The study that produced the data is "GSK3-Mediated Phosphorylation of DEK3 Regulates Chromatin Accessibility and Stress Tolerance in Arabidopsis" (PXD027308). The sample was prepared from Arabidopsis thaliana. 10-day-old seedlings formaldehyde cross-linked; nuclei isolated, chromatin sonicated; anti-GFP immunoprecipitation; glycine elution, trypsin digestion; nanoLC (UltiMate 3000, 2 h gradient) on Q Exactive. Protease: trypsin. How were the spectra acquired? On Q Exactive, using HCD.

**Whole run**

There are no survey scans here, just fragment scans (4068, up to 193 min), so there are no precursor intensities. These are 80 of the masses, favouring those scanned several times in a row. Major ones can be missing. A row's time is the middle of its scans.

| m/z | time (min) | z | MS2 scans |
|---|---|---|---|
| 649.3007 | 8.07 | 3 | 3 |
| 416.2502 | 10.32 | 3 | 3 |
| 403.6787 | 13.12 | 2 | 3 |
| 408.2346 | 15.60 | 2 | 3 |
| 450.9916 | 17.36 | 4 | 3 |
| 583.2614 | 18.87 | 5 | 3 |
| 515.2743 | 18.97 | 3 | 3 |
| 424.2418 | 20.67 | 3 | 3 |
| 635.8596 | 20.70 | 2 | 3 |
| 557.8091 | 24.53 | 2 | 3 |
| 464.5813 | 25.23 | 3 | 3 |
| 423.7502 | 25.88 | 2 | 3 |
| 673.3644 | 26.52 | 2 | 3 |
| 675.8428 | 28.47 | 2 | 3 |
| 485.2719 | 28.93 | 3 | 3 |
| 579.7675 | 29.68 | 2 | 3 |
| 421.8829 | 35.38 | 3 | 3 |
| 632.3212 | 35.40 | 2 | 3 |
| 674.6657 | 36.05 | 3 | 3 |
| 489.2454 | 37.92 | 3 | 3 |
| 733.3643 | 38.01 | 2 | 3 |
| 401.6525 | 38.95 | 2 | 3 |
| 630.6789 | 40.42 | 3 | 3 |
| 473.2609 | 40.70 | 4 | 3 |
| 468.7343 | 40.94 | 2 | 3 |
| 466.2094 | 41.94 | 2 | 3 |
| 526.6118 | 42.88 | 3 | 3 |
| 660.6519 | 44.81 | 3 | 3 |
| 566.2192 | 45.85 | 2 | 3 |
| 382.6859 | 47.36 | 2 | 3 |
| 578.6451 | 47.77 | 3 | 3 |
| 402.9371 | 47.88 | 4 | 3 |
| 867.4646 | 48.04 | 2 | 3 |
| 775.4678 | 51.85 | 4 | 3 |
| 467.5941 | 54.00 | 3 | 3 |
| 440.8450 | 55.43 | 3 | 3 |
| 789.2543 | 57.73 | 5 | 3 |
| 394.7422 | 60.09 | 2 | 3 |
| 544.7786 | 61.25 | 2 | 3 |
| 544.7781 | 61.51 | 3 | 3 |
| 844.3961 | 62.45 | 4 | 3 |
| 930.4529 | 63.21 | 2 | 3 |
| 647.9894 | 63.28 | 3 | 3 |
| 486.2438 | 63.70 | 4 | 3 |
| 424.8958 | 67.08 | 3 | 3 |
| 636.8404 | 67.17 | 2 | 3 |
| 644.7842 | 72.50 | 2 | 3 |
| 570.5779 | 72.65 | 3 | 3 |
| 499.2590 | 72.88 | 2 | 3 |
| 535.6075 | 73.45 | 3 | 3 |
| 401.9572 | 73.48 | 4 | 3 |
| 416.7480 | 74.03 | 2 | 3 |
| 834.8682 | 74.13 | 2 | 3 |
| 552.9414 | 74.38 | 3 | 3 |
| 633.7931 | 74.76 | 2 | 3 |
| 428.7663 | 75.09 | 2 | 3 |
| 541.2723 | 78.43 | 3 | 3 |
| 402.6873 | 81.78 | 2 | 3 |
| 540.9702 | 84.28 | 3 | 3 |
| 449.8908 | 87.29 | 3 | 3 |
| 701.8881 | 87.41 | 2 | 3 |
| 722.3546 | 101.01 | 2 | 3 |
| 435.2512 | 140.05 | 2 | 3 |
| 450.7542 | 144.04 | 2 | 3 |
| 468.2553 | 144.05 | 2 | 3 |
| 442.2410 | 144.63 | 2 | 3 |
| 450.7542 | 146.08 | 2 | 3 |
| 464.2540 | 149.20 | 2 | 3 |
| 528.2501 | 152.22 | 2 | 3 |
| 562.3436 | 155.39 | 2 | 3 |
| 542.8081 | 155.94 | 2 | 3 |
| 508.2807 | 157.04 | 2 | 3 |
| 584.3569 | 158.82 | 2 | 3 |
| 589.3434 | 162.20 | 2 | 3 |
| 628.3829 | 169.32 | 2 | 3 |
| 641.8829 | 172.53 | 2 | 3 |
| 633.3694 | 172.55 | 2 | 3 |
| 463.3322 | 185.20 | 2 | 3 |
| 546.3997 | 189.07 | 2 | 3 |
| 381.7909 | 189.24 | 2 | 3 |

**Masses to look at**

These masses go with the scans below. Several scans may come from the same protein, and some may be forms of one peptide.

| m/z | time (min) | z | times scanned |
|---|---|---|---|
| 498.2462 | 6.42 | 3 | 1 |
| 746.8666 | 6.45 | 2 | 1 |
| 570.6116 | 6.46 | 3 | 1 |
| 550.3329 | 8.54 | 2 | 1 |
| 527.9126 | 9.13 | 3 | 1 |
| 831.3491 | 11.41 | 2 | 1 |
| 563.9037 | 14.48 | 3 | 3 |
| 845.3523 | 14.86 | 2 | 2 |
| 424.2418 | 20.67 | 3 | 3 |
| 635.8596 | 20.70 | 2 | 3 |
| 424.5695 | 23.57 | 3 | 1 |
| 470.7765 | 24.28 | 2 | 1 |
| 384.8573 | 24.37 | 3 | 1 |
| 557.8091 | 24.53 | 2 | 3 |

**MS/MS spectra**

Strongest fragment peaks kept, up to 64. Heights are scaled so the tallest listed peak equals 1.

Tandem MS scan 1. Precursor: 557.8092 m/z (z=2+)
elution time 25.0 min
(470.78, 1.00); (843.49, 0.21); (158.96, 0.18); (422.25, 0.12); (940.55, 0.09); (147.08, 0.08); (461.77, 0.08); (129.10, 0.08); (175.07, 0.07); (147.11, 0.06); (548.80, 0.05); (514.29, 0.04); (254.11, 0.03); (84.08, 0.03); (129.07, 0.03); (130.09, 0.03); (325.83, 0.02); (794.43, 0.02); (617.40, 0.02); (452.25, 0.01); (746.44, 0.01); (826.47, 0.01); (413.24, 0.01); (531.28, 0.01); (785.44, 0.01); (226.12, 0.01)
Plausible peptides:
#1 SSPPEKITQK, probability 0.99
Source protein: DEK domain-containing chromatin-associated protein 3 (DEK3, Q9SUA1)
Fragment annotation: imm(K-NH3) (84.08), y1-H2O (129.10), y1-NH3 (130.09), a2 (147.08), y1 (147.11), b2 (175.07), b3-H2O (254.11), y7-H2O 2+ (413.24), y7 2+ (422.25), internal PPEK (452.25), y8-H2O 2+ (461.77), y8 2+ (470.78), y9 2+ (514.29), precursor-H2O 2+ (548.80), y5 (617.40), y6 (746.44), y7-NH3 (826.47), y7 (843.49), y8 (940.55)

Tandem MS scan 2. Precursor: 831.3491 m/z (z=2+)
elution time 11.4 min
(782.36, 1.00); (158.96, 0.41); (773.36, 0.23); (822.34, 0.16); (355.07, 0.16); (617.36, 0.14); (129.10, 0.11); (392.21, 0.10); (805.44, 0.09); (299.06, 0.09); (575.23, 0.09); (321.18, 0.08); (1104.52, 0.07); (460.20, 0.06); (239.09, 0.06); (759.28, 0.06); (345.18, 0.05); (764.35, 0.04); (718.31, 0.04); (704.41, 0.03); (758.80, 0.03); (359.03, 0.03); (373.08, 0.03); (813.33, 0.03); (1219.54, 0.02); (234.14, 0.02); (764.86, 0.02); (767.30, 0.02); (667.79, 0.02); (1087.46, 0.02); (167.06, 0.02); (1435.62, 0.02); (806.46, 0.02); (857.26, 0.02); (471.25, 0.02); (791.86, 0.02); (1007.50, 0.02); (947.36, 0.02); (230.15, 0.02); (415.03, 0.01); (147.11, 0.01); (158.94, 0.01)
Plausible peptides:
#1 KTDDDS(+79.97)DTSPKASSK, probability 0.98
Source protein: DEK domain-containing chromatin-associated protein 3 (DEK3, Q9SUA1)
Fragment annotation: y1-H2O (129.10), y1 (147.11), b2 (230.15), y2 (234.14), y3 (321.18), b3 (345.18), y4 (392.21), b4 (460.20), internal PKASS (471.25), b5 (575.23), y6 (617.36), y13-H3PO4 2+ (667.79), y14-H3PO4 2+ (718.31), b7-H3PO4 (759.28), y14 2+ (767.30), precursor-H3PO4 2+ (782.36), y8 (805.44), precursor-H2O 2+ (822.34), b7 (857.26), b9-H3PO4 (947.36), y10 (1087.46), y11-H3PO4 (1104.52), y12-H3PO4 (1219.54), y14-H3PO4 (1435.62)

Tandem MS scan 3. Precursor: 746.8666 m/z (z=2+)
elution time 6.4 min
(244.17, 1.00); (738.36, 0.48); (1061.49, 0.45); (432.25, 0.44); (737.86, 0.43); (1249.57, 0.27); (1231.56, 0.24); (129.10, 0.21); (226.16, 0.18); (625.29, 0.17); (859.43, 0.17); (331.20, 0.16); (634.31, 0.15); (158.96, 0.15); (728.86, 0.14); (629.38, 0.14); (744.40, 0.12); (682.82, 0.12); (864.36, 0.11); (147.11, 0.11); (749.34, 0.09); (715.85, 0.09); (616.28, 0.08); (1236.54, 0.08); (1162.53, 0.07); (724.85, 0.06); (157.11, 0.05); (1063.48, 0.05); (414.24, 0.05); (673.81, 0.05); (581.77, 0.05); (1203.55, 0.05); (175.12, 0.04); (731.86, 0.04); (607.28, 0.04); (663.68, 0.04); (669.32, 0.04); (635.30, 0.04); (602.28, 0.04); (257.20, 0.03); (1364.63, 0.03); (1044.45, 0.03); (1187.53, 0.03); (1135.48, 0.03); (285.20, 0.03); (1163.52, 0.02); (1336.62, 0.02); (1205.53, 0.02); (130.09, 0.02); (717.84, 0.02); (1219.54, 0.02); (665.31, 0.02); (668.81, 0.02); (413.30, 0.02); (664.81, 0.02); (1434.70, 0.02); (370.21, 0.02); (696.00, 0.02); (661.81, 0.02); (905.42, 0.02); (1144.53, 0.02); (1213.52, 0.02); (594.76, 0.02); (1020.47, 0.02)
Plausible peptides:
#1 RKKTDDDSDTSPK, probability 0.99
Source protein: DEK domain-containing chromatin-associated protein 3 (DEK3, Q9SUA1)
Fragment annotation: y1-H2O (129.10), y1-NH3 (130.09), y1 (147.11), y2-H2O (226.16), y2 (244.17), internal KK (257.20), b2 (285.20), y3 (331.20), b3 (413.30), y4-H2O (414.24), y4 (432.25), b10 2+ (581.77), b11 2+ (625.29), b5 (629.38), y6 (634.31), b12-H2O 2+ (664.81), b12-NH3 2+ (665.31), y12 2+ (668.81), b12 2+ (673.81), precursor-H2O 2+ (737.86), precursor-NH3 2+ (738.36), b6 (744.40), y7 (749.34), b7 (859.43), y8 (864.36), b9-NH3 (1044.45), b9 (1061.49), b10-H2O (1144.53), b10 (1162.53), b11-H2O (1231.56), b11 (1249.57), y12 (1336.62)

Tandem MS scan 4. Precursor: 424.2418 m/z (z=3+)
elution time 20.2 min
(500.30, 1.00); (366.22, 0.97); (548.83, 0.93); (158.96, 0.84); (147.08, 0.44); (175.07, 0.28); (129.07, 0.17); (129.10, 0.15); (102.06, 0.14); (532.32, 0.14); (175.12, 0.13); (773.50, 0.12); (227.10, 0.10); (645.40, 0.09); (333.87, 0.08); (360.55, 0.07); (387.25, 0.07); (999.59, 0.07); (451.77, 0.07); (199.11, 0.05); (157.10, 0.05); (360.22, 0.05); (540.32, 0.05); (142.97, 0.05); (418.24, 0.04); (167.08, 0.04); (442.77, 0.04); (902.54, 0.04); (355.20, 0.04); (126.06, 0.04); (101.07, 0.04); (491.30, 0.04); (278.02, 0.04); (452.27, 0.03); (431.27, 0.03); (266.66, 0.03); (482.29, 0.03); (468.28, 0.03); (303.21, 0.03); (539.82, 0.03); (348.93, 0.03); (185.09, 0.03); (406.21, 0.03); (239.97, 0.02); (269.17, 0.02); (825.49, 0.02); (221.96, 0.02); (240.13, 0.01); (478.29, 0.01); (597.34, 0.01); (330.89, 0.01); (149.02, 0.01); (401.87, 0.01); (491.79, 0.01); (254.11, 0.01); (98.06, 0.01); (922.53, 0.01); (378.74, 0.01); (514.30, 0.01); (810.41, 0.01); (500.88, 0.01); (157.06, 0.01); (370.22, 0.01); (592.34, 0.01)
Against scan 1, this peptide measures about 156.10 Da heavier. Shared peaks include scan 1's b2. Moved by the same mass, divided by the ion's charge: scan 1's y1 to 303.21 (y2 here), y5 to 773.50 (y6 here), y6 to 902.54 (y7 here), y7 to 999.59 (y8 here), y7 2+ to 500.30 (y8 2+ here).
Plausible peptides:
#1 SSPPEKITQKR, probability 0.99
Source protein: DEK domain-containing chromatin-associated protein 3 (DEK3, Q9SUA1)
Fragment annotation: imm(Q) (101.07), imm(E) (102.06), a2 (147.08), b2-H2O (157.06), internal SP-CO (157.10), internal SP-H2O (167.08), b2 (175.07), y1 (175.12), internal SP (185.09), internal PE-CO (199.11), internal PE (227.10), b3-H2O (254.11), y4 2+ (266.66), y2 (303.21), y8 3+ (333.87), internal PEK (355.20), y9 3+ (366.22), y6-NH3 2+ (378.74), y6 2+ (387.25), precursor-H2O 3+ (418.24), y3 (431.27), y7-H2O 2+ (442.77), y7 2+ (451.77), internal PEKI (468.28), y8-H2O 2+ (491.30), y8-NH3 2+ (491.79), y8 2+ (500.30), y4 (532.32), y9-H2O 2+ (539.82), y9-NH3 2+ (540.32), y9 2+ (548.83), y10 2+ (592.34), y5 (645.40), y6 (773.50), y7 (902.54), y8 (999.59)

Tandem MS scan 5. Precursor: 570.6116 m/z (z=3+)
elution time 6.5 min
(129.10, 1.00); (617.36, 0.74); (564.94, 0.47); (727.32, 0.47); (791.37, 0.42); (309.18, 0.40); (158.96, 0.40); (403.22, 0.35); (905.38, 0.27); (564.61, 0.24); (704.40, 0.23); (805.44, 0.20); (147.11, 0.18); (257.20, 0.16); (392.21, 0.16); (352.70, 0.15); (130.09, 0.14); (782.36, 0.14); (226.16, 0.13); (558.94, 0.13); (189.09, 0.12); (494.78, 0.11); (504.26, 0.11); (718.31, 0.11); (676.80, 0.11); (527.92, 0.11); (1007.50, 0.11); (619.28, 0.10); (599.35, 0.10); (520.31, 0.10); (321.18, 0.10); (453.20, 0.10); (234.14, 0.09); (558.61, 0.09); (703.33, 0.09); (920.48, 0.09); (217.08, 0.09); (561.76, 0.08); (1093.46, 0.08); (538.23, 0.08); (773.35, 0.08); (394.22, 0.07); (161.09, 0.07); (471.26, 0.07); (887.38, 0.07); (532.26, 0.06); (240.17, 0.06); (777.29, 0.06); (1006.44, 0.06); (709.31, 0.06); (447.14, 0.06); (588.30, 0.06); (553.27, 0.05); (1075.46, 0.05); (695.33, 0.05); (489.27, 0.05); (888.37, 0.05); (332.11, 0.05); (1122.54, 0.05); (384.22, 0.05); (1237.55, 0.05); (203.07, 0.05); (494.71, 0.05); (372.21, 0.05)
Relative to scan 2, this peptide measures about 48.13 Da heavier. Shared peaks include scan 2's y1, y2, y3, y4, y6 and y8. Moved by the same mass, divided by the ion's charge: that scan's b7 to 905.38 (b8 here), y14 2+ to 791.37 (y15 2+ here).
Plausible peptides:
#1 KKTDDDSDTSPKASSK, probability 0.99
Source protein: DEK domain-containing chromatin-associated protein 3 (DEK3, Q9SUA1)
Fragment annotation: b2 2+ (129.10), y1-NH3 (130.09), y1 (147.11), y3 2+ (161.09), internal TS (189.09), internal DS (203.07), internal TD (217.08), internal PK (226.16), y2 (234.14), b2-NH3 (240.17), b2 (257.20), y6 2+ (309.18), y3 (321.18), internal TDD (332.11), y7 2+ (352.70), internal SPKA (384.22), y4 (392.21), y8-H2O 2+ (394.22), y8 2+ (403.22), internal TDDD (447.14), b8 2+ (453.20), internal PKASS (471.26), b9-H2O 2+ (494.71), y10 2+ (504.26), y5 (520.31), y15 3+ (527.92), b10-H2O 2+ (538.23), y11 2+ (561.76), precursor-H2O 3+ (564.61), precursor-NH3 3+ (564.94), b5 (588.30), y6-H2O (599.35), y6 (617.36), y12 2+ (619.28), y13 2+ (676.80), b13 2+ (695.33), b6 (703.33), y7 (704.40), y14-H2O 2+ (718.31), y14 2+ (727.32), b15-H2O 2+ (773.35), b15 2+ (782.36), y15 2+ (791.37), y8 (805.44), b8-H2O (887.38), b8-NH3 (888.37), b8 (905.38), y9 (920.48), b9 (1006.44), y10 (1007.50), b10-H2O (1075.46), b10 (1093.46), y11 (1122.54), y12 (1237.55)

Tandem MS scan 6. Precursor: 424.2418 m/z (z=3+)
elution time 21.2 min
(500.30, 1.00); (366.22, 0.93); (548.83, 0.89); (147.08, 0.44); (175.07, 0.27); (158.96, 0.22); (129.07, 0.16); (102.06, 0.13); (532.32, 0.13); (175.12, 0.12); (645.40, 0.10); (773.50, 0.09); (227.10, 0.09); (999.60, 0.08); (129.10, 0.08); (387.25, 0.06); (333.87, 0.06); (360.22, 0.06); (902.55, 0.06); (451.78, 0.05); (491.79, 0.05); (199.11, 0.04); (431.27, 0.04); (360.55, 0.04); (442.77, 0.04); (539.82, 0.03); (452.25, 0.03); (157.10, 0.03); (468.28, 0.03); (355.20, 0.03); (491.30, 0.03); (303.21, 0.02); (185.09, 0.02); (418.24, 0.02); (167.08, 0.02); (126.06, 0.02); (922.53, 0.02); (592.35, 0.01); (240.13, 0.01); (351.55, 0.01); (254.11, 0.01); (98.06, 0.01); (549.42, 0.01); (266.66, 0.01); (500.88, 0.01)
The same precursor as scan 4. Recurring here: scan 4's y7, y7 2+, y8, y8 2+, y8 3+, y9 2+, y9 3+ and y10 2+.
Plausible peptides:
#1 SSPPEKITQKR, probability 0.99
Source protein: DEK domain-containing chromatin-associated protein 3 (DEK3, Q9SUA1)
Fragment annotation: imm(E) (102.06), a2 (147.08), internal SP-CO (157.10), internal SP-H2O (167.08), b2 (175.07), y1 (175.12), internal SP (185.09), internal PE-CO (199.11), internal PE (227.10), b3-H2O (254.11), y4 2+ (266.66), y2 (303.21), y8 3+ (333.87), internal PEK (355.20), y9 3+ (366.22), y6 2+ (387.25), precursor-H2O 3+ (418.24), y3 (431.27), y7-H2O 2+ (442.77), y7 2+ (451.78), internal PEKI (468.28), y8-H2O 2+ (491.30), y8-NH3 2+ (491.79), y8 2+ (500.30), y4 (532.32), y9-H2O 2+ (539.82), y9 2+ (548.83), y10 2+ (592.35), y5 (645.40), y6 (773.50), y7 (902.55), y8 (999.60)

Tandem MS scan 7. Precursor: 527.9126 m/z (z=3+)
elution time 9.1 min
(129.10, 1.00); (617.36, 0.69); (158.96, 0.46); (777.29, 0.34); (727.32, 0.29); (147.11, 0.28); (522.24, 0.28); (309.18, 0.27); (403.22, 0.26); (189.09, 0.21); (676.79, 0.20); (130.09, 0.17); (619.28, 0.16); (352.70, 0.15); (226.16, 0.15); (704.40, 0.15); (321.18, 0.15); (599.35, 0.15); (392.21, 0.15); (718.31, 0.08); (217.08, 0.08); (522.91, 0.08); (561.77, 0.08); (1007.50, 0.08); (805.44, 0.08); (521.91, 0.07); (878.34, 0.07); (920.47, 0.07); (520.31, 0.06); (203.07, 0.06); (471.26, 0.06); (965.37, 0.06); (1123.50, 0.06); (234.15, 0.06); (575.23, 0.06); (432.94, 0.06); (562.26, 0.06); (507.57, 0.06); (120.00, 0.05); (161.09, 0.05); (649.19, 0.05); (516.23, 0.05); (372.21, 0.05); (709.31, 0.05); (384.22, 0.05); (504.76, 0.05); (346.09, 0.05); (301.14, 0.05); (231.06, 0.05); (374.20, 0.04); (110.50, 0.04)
Against scan 2, the neutral mass is about 79.97 Da lighter. Shared peaks include scan 2's b5, y1, y2, y3, y4, y6 and y8. Moved by the same mass, divided by the ion's charge: scan 2's b7 to 777.29, y10 to 1007.50, y14 2+ to 727.32.
Plausible peptides:
#1 KTDDDSDTSPKASSK, probability 0.99
Source protein: DEK domain-containing chromatin-associated protein 3 (DEK3, Q9SUA1)
Fragment annotation: y1-H2O (129.10), y1-NH3 (130.09), y1 (147.11), y3 2+ (161.09), internal TS (189.09), internal DS (203.07), internal TD (217.08), internal PK (226.16), internal DD (231.06), y2 (234.15), y6 2+ (309.18), y3 (321.18), internal DDD (346.09), y7 2+ (352.70), y4-H2O (374.20), internal SPKA (384.22), y4 (392.21), y8 2+ (403.22), internal PKASS (471.26), y5 (520.31), precursor-H2O 3+ (521.91), precursor-NH3 3+ (522.24), y11 2+ (561.77), b5 (575.23), y6-H2O (599.35), y6 (617.36), y12 2+ (619.28), y13 2+ (676.79), y7 (704.40), b14-H2O 2+ (709.31), b14 2+ (718.31), y14 2+ (727.32), b7 (777.29), y8 (805.44), b8 (878.34), y9 (920.47), b9 (965.37), y10 (1007.50)

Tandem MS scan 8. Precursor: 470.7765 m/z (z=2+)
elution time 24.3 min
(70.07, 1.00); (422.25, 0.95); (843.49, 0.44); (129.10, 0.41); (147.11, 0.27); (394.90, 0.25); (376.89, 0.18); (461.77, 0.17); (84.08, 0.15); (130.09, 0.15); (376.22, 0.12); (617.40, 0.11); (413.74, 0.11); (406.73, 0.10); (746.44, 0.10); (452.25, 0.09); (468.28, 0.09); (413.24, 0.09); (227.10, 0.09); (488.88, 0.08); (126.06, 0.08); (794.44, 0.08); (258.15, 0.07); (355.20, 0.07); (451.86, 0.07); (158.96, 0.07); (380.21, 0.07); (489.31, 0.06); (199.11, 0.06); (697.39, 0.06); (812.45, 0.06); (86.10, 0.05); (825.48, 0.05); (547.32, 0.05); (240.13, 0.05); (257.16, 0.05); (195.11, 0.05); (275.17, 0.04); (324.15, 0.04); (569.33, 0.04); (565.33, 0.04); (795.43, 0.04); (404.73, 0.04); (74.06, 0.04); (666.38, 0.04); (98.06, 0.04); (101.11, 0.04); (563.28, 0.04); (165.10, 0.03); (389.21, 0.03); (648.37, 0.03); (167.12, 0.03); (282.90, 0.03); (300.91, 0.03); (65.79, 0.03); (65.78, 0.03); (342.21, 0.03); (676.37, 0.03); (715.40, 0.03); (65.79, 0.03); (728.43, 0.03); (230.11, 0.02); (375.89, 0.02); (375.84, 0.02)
Relative to scan 1, this peptide measures about 174.07 Da lighter. Shared peaks include that scan's y1, y5, y6, y7 and y7 2+.
Plausible peptides:
#1 PPEKITQK, probability 0.99
Source protein: DEK domain-containing chromatin-associated protein 3 (DEK3, Q9SUA1)
Fragment annotation: imm(P) (70.07), imm(T) (74.06), imm(K-NH3) (84.08), imm(L/I) (86.10), imm(K) (101.11), y1-H2O (129.10), y1-NH3 (130.09), y1 (147.11), a2 (167.12), b2 (195.11), internal PE-CO (199.11), internal PE (227.10), internal TQ (230.11), y2-H2O (257.16), y2-NH3 (258.15), y2 (275.17), b3 (324.15), internal PEK (355.20), y3 (376.22), b7-NH3 2+ (389.21), y7-H2O 2+ (413.24), y7-NH3 2+ (413.74), y7 2+ (422.25), b4 (452.25), precursor-H2O 2+ (461.77), internal PEKI (468.28), y4 (489.31), b5-H2O (547.32), b5 (565.33), internal PEKIT (569.33), y5 (617.40), b6-H2O (648.37), b6 (666.38), internal PEKITQ (697.39), y6-H2O (728.43), y6 (746.44), b7 (794.44), y7-H2O (825.48), y7 (843.49)

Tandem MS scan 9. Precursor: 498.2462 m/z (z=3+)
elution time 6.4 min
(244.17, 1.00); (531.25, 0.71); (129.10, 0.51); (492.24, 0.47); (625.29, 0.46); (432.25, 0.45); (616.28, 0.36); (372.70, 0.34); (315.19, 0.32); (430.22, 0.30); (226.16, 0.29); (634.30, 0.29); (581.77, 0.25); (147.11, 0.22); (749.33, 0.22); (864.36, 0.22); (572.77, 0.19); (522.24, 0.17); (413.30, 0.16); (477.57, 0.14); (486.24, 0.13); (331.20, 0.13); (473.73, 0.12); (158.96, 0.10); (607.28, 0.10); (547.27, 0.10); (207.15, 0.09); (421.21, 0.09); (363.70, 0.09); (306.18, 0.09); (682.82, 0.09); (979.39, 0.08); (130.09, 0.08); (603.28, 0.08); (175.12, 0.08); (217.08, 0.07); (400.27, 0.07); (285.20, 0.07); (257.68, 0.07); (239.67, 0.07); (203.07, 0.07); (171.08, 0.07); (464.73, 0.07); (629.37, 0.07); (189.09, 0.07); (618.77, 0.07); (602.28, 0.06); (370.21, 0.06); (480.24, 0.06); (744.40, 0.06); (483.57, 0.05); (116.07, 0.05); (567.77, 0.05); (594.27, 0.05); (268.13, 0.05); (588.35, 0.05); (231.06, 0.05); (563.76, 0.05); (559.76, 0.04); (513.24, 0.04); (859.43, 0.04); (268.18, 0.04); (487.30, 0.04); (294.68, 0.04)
Same neutral mass as scan 3, at another charge and at about the same time. Recurring here: that scan's b11 2+, y1, y2, y3, y4, y6, y7 and y8.
Plausible peptides:
#1 RKKTDDDSDTSPK, probability 0.99
Source protein: DEK domain-containing chromatin-associated protein 3 (DEK3, Q9SUA1)
Fragment annotation: y1-H2O (129.10), y1-NH3 (130.09), y1 (147.11), internal TS-H2O (171.08), internal TS (189.09), internal DS (203.07), b3 2+ (207.15), internal TD (217.08), y2-H2O (226.16), internal DD (231.06), y2 (244.17), b4 2+ (257.68), b2-NH3 (268.18), b2 (285.20), b5-H2O 2+ (306.18), b5 2+ (315.19), y3 (331.20), b6-H2O 2+ (363.70), b6 2+ (372.70), b3 (413.30), b7-H2O 2+ (421.21), b7 2+ (430.22), y4 (432.25), b8-H2O 2+ (464.73), b8 2+ (473.73), precursor-H2O 3+ (492.24), b9-H2O 2+ (522.24), b9 2+ (531.25), y5 (547.27), b10-H2O 2+ (572.77), b10 2+ (581.77), b11 2+ (625.29), b5 (629.37), y6 (634.30), b6 (744.40), y7 (749.33), b7 (859.43), y8 (864.36), y9 (979.39)

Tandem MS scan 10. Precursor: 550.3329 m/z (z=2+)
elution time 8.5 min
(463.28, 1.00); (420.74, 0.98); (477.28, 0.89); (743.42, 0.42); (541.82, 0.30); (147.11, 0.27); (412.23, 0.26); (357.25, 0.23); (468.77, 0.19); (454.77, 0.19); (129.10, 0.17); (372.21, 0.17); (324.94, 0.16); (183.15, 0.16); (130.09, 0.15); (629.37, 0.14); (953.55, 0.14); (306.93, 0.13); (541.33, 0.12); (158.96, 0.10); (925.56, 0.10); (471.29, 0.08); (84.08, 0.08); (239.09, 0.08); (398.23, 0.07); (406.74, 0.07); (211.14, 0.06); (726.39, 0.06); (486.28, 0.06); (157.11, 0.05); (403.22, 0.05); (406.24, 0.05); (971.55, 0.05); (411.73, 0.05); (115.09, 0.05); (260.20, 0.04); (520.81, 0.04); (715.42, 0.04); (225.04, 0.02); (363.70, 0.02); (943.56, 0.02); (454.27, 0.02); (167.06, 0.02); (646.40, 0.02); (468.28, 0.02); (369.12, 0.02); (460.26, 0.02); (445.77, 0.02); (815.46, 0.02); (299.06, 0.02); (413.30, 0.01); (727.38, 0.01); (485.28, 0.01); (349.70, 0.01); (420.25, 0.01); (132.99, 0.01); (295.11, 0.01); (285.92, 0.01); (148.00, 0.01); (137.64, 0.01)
Plausible peptides:
#1 RKKSENPIK, probability 0.99
Source protein: DEK domain-containing chromatin-associated protein 3 (DEK3, Q9SUA1)
Fragment annotation: imm(K-NH3) (84.08), y1-H2O (129.10), y1-NH3 (130.09), y1 (147.11), internal PI-CO (183.15), internal PI (211.14), y2 (260.20), y3 (357.25), b6-NH3 2+ (363.70), b6 2+ (372.21), b7-H2O 2+ (411.73), b7-NH3 2+ (412.23), b3 (413.30), b7 2+ (420.74), b8-H2O 2+ (468.28), b8-NH3 2+ (468.77), y4 (471.29), b8 2+ (477.28), precursor-H2O 2+ (541.33), precursor-NH3 2+ (541.82), b5 (629.37), a6 (715.42), b6-NH3 (726.39), b6 (743.42), y7 (815.46), a8 (925.56), y8 (943.56), b8 (953.55)

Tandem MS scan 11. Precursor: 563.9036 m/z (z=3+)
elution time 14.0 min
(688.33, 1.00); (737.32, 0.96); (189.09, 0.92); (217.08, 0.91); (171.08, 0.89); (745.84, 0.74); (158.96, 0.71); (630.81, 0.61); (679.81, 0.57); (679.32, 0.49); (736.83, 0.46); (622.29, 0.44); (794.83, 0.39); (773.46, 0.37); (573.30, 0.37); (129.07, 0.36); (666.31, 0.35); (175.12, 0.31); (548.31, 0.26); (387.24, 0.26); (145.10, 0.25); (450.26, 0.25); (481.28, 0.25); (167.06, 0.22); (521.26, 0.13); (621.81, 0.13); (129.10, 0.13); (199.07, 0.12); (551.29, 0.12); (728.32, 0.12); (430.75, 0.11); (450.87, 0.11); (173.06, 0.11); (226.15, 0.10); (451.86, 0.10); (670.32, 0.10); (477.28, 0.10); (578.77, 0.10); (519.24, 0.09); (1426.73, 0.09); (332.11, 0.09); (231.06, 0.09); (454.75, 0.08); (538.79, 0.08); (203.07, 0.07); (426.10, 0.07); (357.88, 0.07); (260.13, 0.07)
Plausible peptides:
#1 TDDDS(+79.97)DTSPKASSKR, probability 0.85
#2 TDDDSDTS(+79.97)PKASSKR, probability 0.10
Source protein: DEK domain-containing chromatin-associated protein 3 (DEK3, Q9SUA1)
Fragment annotation (first sequence): y1 (175.12), a2 (189.09), b2-H2O (199.07), internal DD-CO (203.07), b2 (217.08), internal PK (226.15), internal DD (231.06), b3 (332.11), y7 2+ (387.24), y8 2+ (430.75), y4 (477.28), y9 2+ (481.28), y10 2+ (538.79), y5 (548.31), y11-H3PO4 2+ (573.30), y11 2+ (622.29), y12-H3PO4 2+ (630.81), y12 2+ (679.81), y13-H3PO4 2+ (688.33), y13-H2O 2+ (728.32), y13 2+ (737.32), y14-H3PO4 2+ (745.84), y7 (773.46), y14 2+ (794.83)

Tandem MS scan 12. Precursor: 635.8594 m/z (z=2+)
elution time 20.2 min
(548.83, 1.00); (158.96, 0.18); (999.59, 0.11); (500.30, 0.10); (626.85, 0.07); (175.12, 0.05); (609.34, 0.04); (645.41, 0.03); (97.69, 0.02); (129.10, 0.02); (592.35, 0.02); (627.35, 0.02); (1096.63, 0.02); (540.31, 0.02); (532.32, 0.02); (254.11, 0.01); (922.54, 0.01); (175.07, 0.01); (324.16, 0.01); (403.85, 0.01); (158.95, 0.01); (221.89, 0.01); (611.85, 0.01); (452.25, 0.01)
The same neutral mass as scan 4, at another charge and at about the same time. The peaks in common include that scan's b2, y1, y4, y5, y8, y8 2+, y9 2+ and y10 2+.
Plausible peptides:
#1 SSPPEKITQKR, probability 0.99
Source protein: DEK domain-containing chromatin-associated protein 3 (DEK3, Q9SUA1)
Fragment annotation: b2 (175.07), y1 (175.12), b3-H2O (254.11), internal PPE (324.16), internal PPEK (452.25), y8 2+ (500.30), y4 (532.32), y9-NH3 2+ (540.31), y9 2+ (548.83), y10 2+ (592.35), precursor-H2O 2+ (626.85), precursor-NH3 2+ (627.35), y5 (645.41), y8 (999.59)

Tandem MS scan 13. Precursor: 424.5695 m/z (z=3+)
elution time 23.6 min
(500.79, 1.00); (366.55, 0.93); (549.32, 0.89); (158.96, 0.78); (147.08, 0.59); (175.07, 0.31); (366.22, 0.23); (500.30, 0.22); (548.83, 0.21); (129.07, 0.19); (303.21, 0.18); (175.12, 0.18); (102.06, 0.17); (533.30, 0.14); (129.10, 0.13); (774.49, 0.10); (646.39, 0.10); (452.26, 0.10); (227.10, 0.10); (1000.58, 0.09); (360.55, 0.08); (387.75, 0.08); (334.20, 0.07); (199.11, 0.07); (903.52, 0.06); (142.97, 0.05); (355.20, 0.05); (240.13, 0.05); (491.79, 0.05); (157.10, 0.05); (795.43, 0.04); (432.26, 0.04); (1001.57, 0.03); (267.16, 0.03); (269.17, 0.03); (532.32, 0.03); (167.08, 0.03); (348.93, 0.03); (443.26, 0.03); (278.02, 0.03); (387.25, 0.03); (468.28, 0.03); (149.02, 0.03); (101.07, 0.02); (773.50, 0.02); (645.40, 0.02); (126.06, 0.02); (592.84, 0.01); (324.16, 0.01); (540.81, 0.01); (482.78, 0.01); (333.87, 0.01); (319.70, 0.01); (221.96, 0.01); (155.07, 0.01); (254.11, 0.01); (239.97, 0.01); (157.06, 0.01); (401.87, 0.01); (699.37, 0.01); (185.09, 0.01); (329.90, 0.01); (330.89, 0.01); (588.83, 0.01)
Against scan 12, the neutral mass is about 0.98 Da heavier. Shared peaks include scan 12's b2 and y1. Shifted by that mass, divided by the ion's charge: scan 12's y4 to 533.30, y5 to 646.39, y8 to 1000.58, y8 2+ to 500.79, y9 2+ to 549.32.
Plausible peptides:
#1 SSPPEKITQ(+0.98)KR, probability 0.99
Source protein: DEK domain-containing chromatin-associated protein 3 (DEK3, Q9SUA1)
Fragment annotation: imm(E) (102.06), a2 (147.08), b2-H2O (157.06), internal SP-CO (157.10), internal SP-H2O (167.08), b2 (175.07), y1 (175.12), internal SP (185.09), internal PE-CO (199.11), internal PE (227.10), b3-H2O (254.11), y4 2+ (267.16), y2 (303.21), internal PPE (324.16), y8 3+ (334.20), internal PEK (355.20), y9 3+ (366.55), y6 2+ (387.75), y3 (432.26), y7-H2O 2+ (443.26), internal PEKI (468.28), y8-H2O 2+ (491.79), y8 2+ (500.79), y4 (533.30), y9-NH3 2+ (540.81), y9 2+ (549.32), y10 2+ (592.84), y5 (646.39), y6 (774.49), y7 (903.52), y8 (1000.58)

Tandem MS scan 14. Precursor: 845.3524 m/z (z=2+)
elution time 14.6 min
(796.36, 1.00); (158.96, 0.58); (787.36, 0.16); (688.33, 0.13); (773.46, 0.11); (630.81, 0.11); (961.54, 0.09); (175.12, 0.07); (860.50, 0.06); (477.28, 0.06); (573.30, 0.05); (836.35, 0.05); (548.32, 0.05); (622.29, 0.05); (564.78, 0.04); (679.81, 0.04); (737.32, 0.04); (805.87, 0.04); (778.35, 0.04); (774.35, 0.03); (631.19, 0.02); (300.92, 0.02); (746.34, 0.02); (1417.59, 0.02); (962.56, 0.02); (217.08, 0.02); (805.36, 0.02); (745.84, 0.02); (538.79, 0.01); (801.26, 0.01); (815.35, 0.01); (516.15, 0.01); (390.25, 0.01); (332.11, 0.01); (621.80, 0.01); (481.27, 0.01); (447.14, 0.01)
Same neutral mass as scan 11, at another charge. Recurring here: that scan's y4, y5, y7, y9 2+, y10 2+, y11 2+, y12 2+ and y13 2+.
Plausible peptides:
#1 TDDDS(+79.97)DTSPKASSKR, probability 0.99
Source protein: DEK domain-containing chromatin-associated protein 3 (DEK3, Q9SUA1)
Fragment annotation: y1 (175.12), b2 (217.08), b3 (332.11), y3 (390.25), b4 (447.14), y4 (477.28), y9 2+ (481.27), b5-H3PO4 (516.15), y10 2+ (538.79), y5 (548.32), y11-H3PO4 2+ (573.30), y11 2+ (622.29), y12-H3PO4 2+ (630.81), b6-H3PO4 (631.19), y12 2+ (679.81), y13-H3PO4 2+ (688.33), y13 2+ (737.32), y14-H3PO4 2+ (745.84), y14-H3PO4 2+ isotope (746.34), y7 (773.46), precursor-H3PO4 2+ (796.36), precursor-H2O 2+ (836.35), y8 (860.50), y9 (961.54)

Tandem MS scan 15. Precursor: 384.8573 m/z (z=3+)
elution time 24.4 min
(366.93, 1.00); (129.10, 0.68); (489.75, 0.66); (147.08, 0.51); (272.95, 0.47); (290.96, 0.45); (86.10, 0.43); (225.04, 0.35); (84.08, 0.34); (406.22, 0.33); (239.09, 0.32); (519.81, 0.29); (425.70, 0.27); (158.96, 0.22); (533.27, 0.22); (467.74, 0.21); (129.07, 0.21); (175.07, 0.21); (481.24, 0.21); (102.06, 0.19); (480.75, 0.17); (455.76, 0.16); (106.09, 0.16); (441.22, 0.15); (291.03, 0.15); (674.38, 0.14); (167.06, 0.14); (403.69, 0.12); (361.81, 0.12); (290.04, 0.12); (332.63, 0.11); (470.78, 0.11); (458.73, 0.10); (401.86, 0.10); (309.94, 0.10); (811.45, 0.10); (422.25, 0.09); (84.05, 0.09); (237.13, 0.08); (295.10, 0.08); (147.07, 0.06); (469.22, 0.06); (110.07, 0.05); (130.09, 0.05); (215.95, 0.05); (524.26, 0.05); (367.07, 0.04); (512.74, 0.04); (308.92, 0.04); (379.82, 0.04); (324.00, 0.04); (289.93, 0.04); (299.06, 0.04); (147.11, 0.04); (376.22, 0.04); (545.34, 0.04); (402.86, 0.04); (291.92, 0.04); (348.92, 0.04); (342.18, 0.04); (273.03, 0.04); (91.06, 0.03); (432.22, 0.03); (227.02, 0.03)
Compared with scan 1, the neutral mass is about 37.95 Da heavier. Recurring here: that scan's b2 and y1. Shifted by that mass, divided by the ion's charge: that scan's y7 2+ to 441.22, y8 2+ to 489.75, y9 2+ to 533.27.
Plausible peptides:
#1 SSPPEKITQK, carrying a calcium ion in place of two protons (+37.947 Da) at an undetermined site, probability 0.90
Source protein: DEK domain-containing chromatin-associated protein 3 (DEK3, Q9SUA1)
Fragment annotation: imm(Q-NH3) (84.05), imm(K-NH3) (84.08), imm(L/I) (86.10), y1-H2O (129.10), y1-NH3 (130.09), a2 (147.08), y1 (147.11), b2 (175.07), b6 2+ (332.63), y3 (376.22), y7-H2O 2+ (432.22), y7 2+ (441.22), y8-H2O 2+ (480.75), y8-NH3 2+ (481.24), y8 2+ (489.75), y9-H2O 2+ (524.26), y9 2+ (533.27)

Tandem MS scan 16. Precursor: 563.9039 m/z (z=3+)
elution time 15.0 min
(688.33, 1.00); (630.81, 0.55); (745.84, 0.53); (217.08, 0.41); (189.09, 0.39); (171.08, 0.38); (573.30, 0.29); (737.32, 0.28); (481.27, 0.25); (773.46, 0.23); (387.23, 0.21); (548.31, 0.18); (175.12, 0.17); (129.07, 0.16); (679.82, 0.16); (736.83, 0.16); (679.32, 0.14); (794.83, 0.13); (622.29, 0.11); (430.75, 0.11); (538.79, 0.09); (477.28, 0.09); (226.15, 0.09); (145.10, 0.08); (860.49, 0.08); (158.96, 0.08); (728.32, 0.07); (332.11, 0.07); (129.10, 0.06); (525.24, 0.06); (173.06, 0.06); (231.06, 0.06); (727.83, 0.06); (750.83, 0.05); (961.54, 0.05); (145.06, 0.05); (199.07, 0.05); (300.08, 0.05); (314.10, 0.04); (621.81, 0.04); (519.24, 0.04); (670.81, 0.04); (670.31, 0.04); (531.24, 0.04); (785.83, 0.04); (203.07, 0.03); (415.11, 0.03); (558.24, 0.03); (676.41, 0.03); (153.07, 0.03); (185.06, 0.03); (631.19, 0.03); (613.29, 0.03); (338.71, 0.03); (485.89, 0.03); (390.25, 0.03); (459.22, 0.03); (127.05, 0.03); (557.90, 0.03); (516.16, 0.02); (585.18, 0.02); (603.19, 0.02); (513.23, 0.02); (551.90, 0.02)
The same neutral mass as scan 14, in a different charge state and at about the same time. Shared peaks include scan 14's y5, y7, y8, y9, y9 2+, y10 2+, y11 2+ and y13 2+.
Plausible peptides:
#1 TDDDS(+79.97)DTSPKASSKR, probability 0.99
Source protein: DEK domain-containing chromatin-associated protein 3 (DEK3, Q9SUA1)
Fragment annotation: y1 (175.12), a2 (189.09), b2-H2O (199.07), internal DD-CO (203.07), b2 (217.08), internal PK (226.15), internal DD (231.06), b3-H2O (314.10), b3 (332.11), y6 2+ (338.71), y7 2+ (387.23), y3 (390.25), y8 2+ (430.75), y4 (477.28), y9 2+ (481.27), b5-H3PO4 (516.16), y10 2+ (538.79), y5 (548.31), precursor-H2O 3+ (557.90), precursor-H2O 3+ isotope (558.24), y11-H3PO4 2+ (573.30), y11 2+ (622.29), y12-H3PO4 2+ (630.81), b6-H3PO4 (631.19), y6 (676.41), y13-H3PO4 2+ (688.33), y13 2+ (737.32), y14-H3PO4 2+ (745.84), y7 (773.46), y14-H2O 2+ (785.83), y14 2+ (794.83), y8 (860.49), y9 (961.54)

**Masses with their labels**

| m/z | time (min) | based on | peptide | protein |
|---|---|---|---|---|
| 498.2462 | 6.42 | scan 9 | RKKTDDDSDTSPK | DEK3 |
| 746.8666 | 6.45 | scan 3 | RKKTDDDSDTSPK | DEK3 |
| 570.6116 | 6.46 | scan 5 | KKTDDDSDTSPKASSK | DEK3 |
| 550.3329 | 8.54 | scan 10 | RKKSENPIK | DEK3 |
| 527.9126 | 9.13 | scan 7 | KTDDDSDTSPKASSK | DEK3 |
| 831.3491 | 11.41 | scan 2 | KTDDDS(+79.97)DTSPKASSK | DEK3 |
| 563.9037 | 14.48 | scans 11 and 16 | TDDDS(+79.97)DTSPKASSKR | DEK3 |
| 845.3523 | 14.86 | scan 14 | TDDDS(+79.97)DTSPKASSKR | DEK3 |
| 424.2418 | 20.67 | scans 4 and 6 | SSPPEKITQKR | DEK3 |
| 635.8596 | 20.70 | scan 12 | SSPPEKITQKR | DEK3 |
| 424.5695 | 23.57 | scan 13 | SSPPEKITQ(+0.98)KR | DEK3 |
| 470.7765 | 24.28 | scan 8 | PPEKITQK | DEK3 |
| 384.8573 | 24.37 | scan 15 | SSPPEKITQK, carrying a calcium ion in place of two protons (+37.947 Da) at an undetermined site | DEK3 |
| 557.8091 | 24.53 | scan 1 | SSPPEKITQK | DEK3 |

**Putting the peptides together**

- Scans 1, 2, 3, 4, 5, 6, 7, 8, 9, 10, 11, 12, 13, 14, 15 and 16: 8 peptides of DEK domain-containing chromatin-associated protein 3 (DEK3, Q9SUA1). These scans cover residues 612-622 and 627-652 of its 763 residues.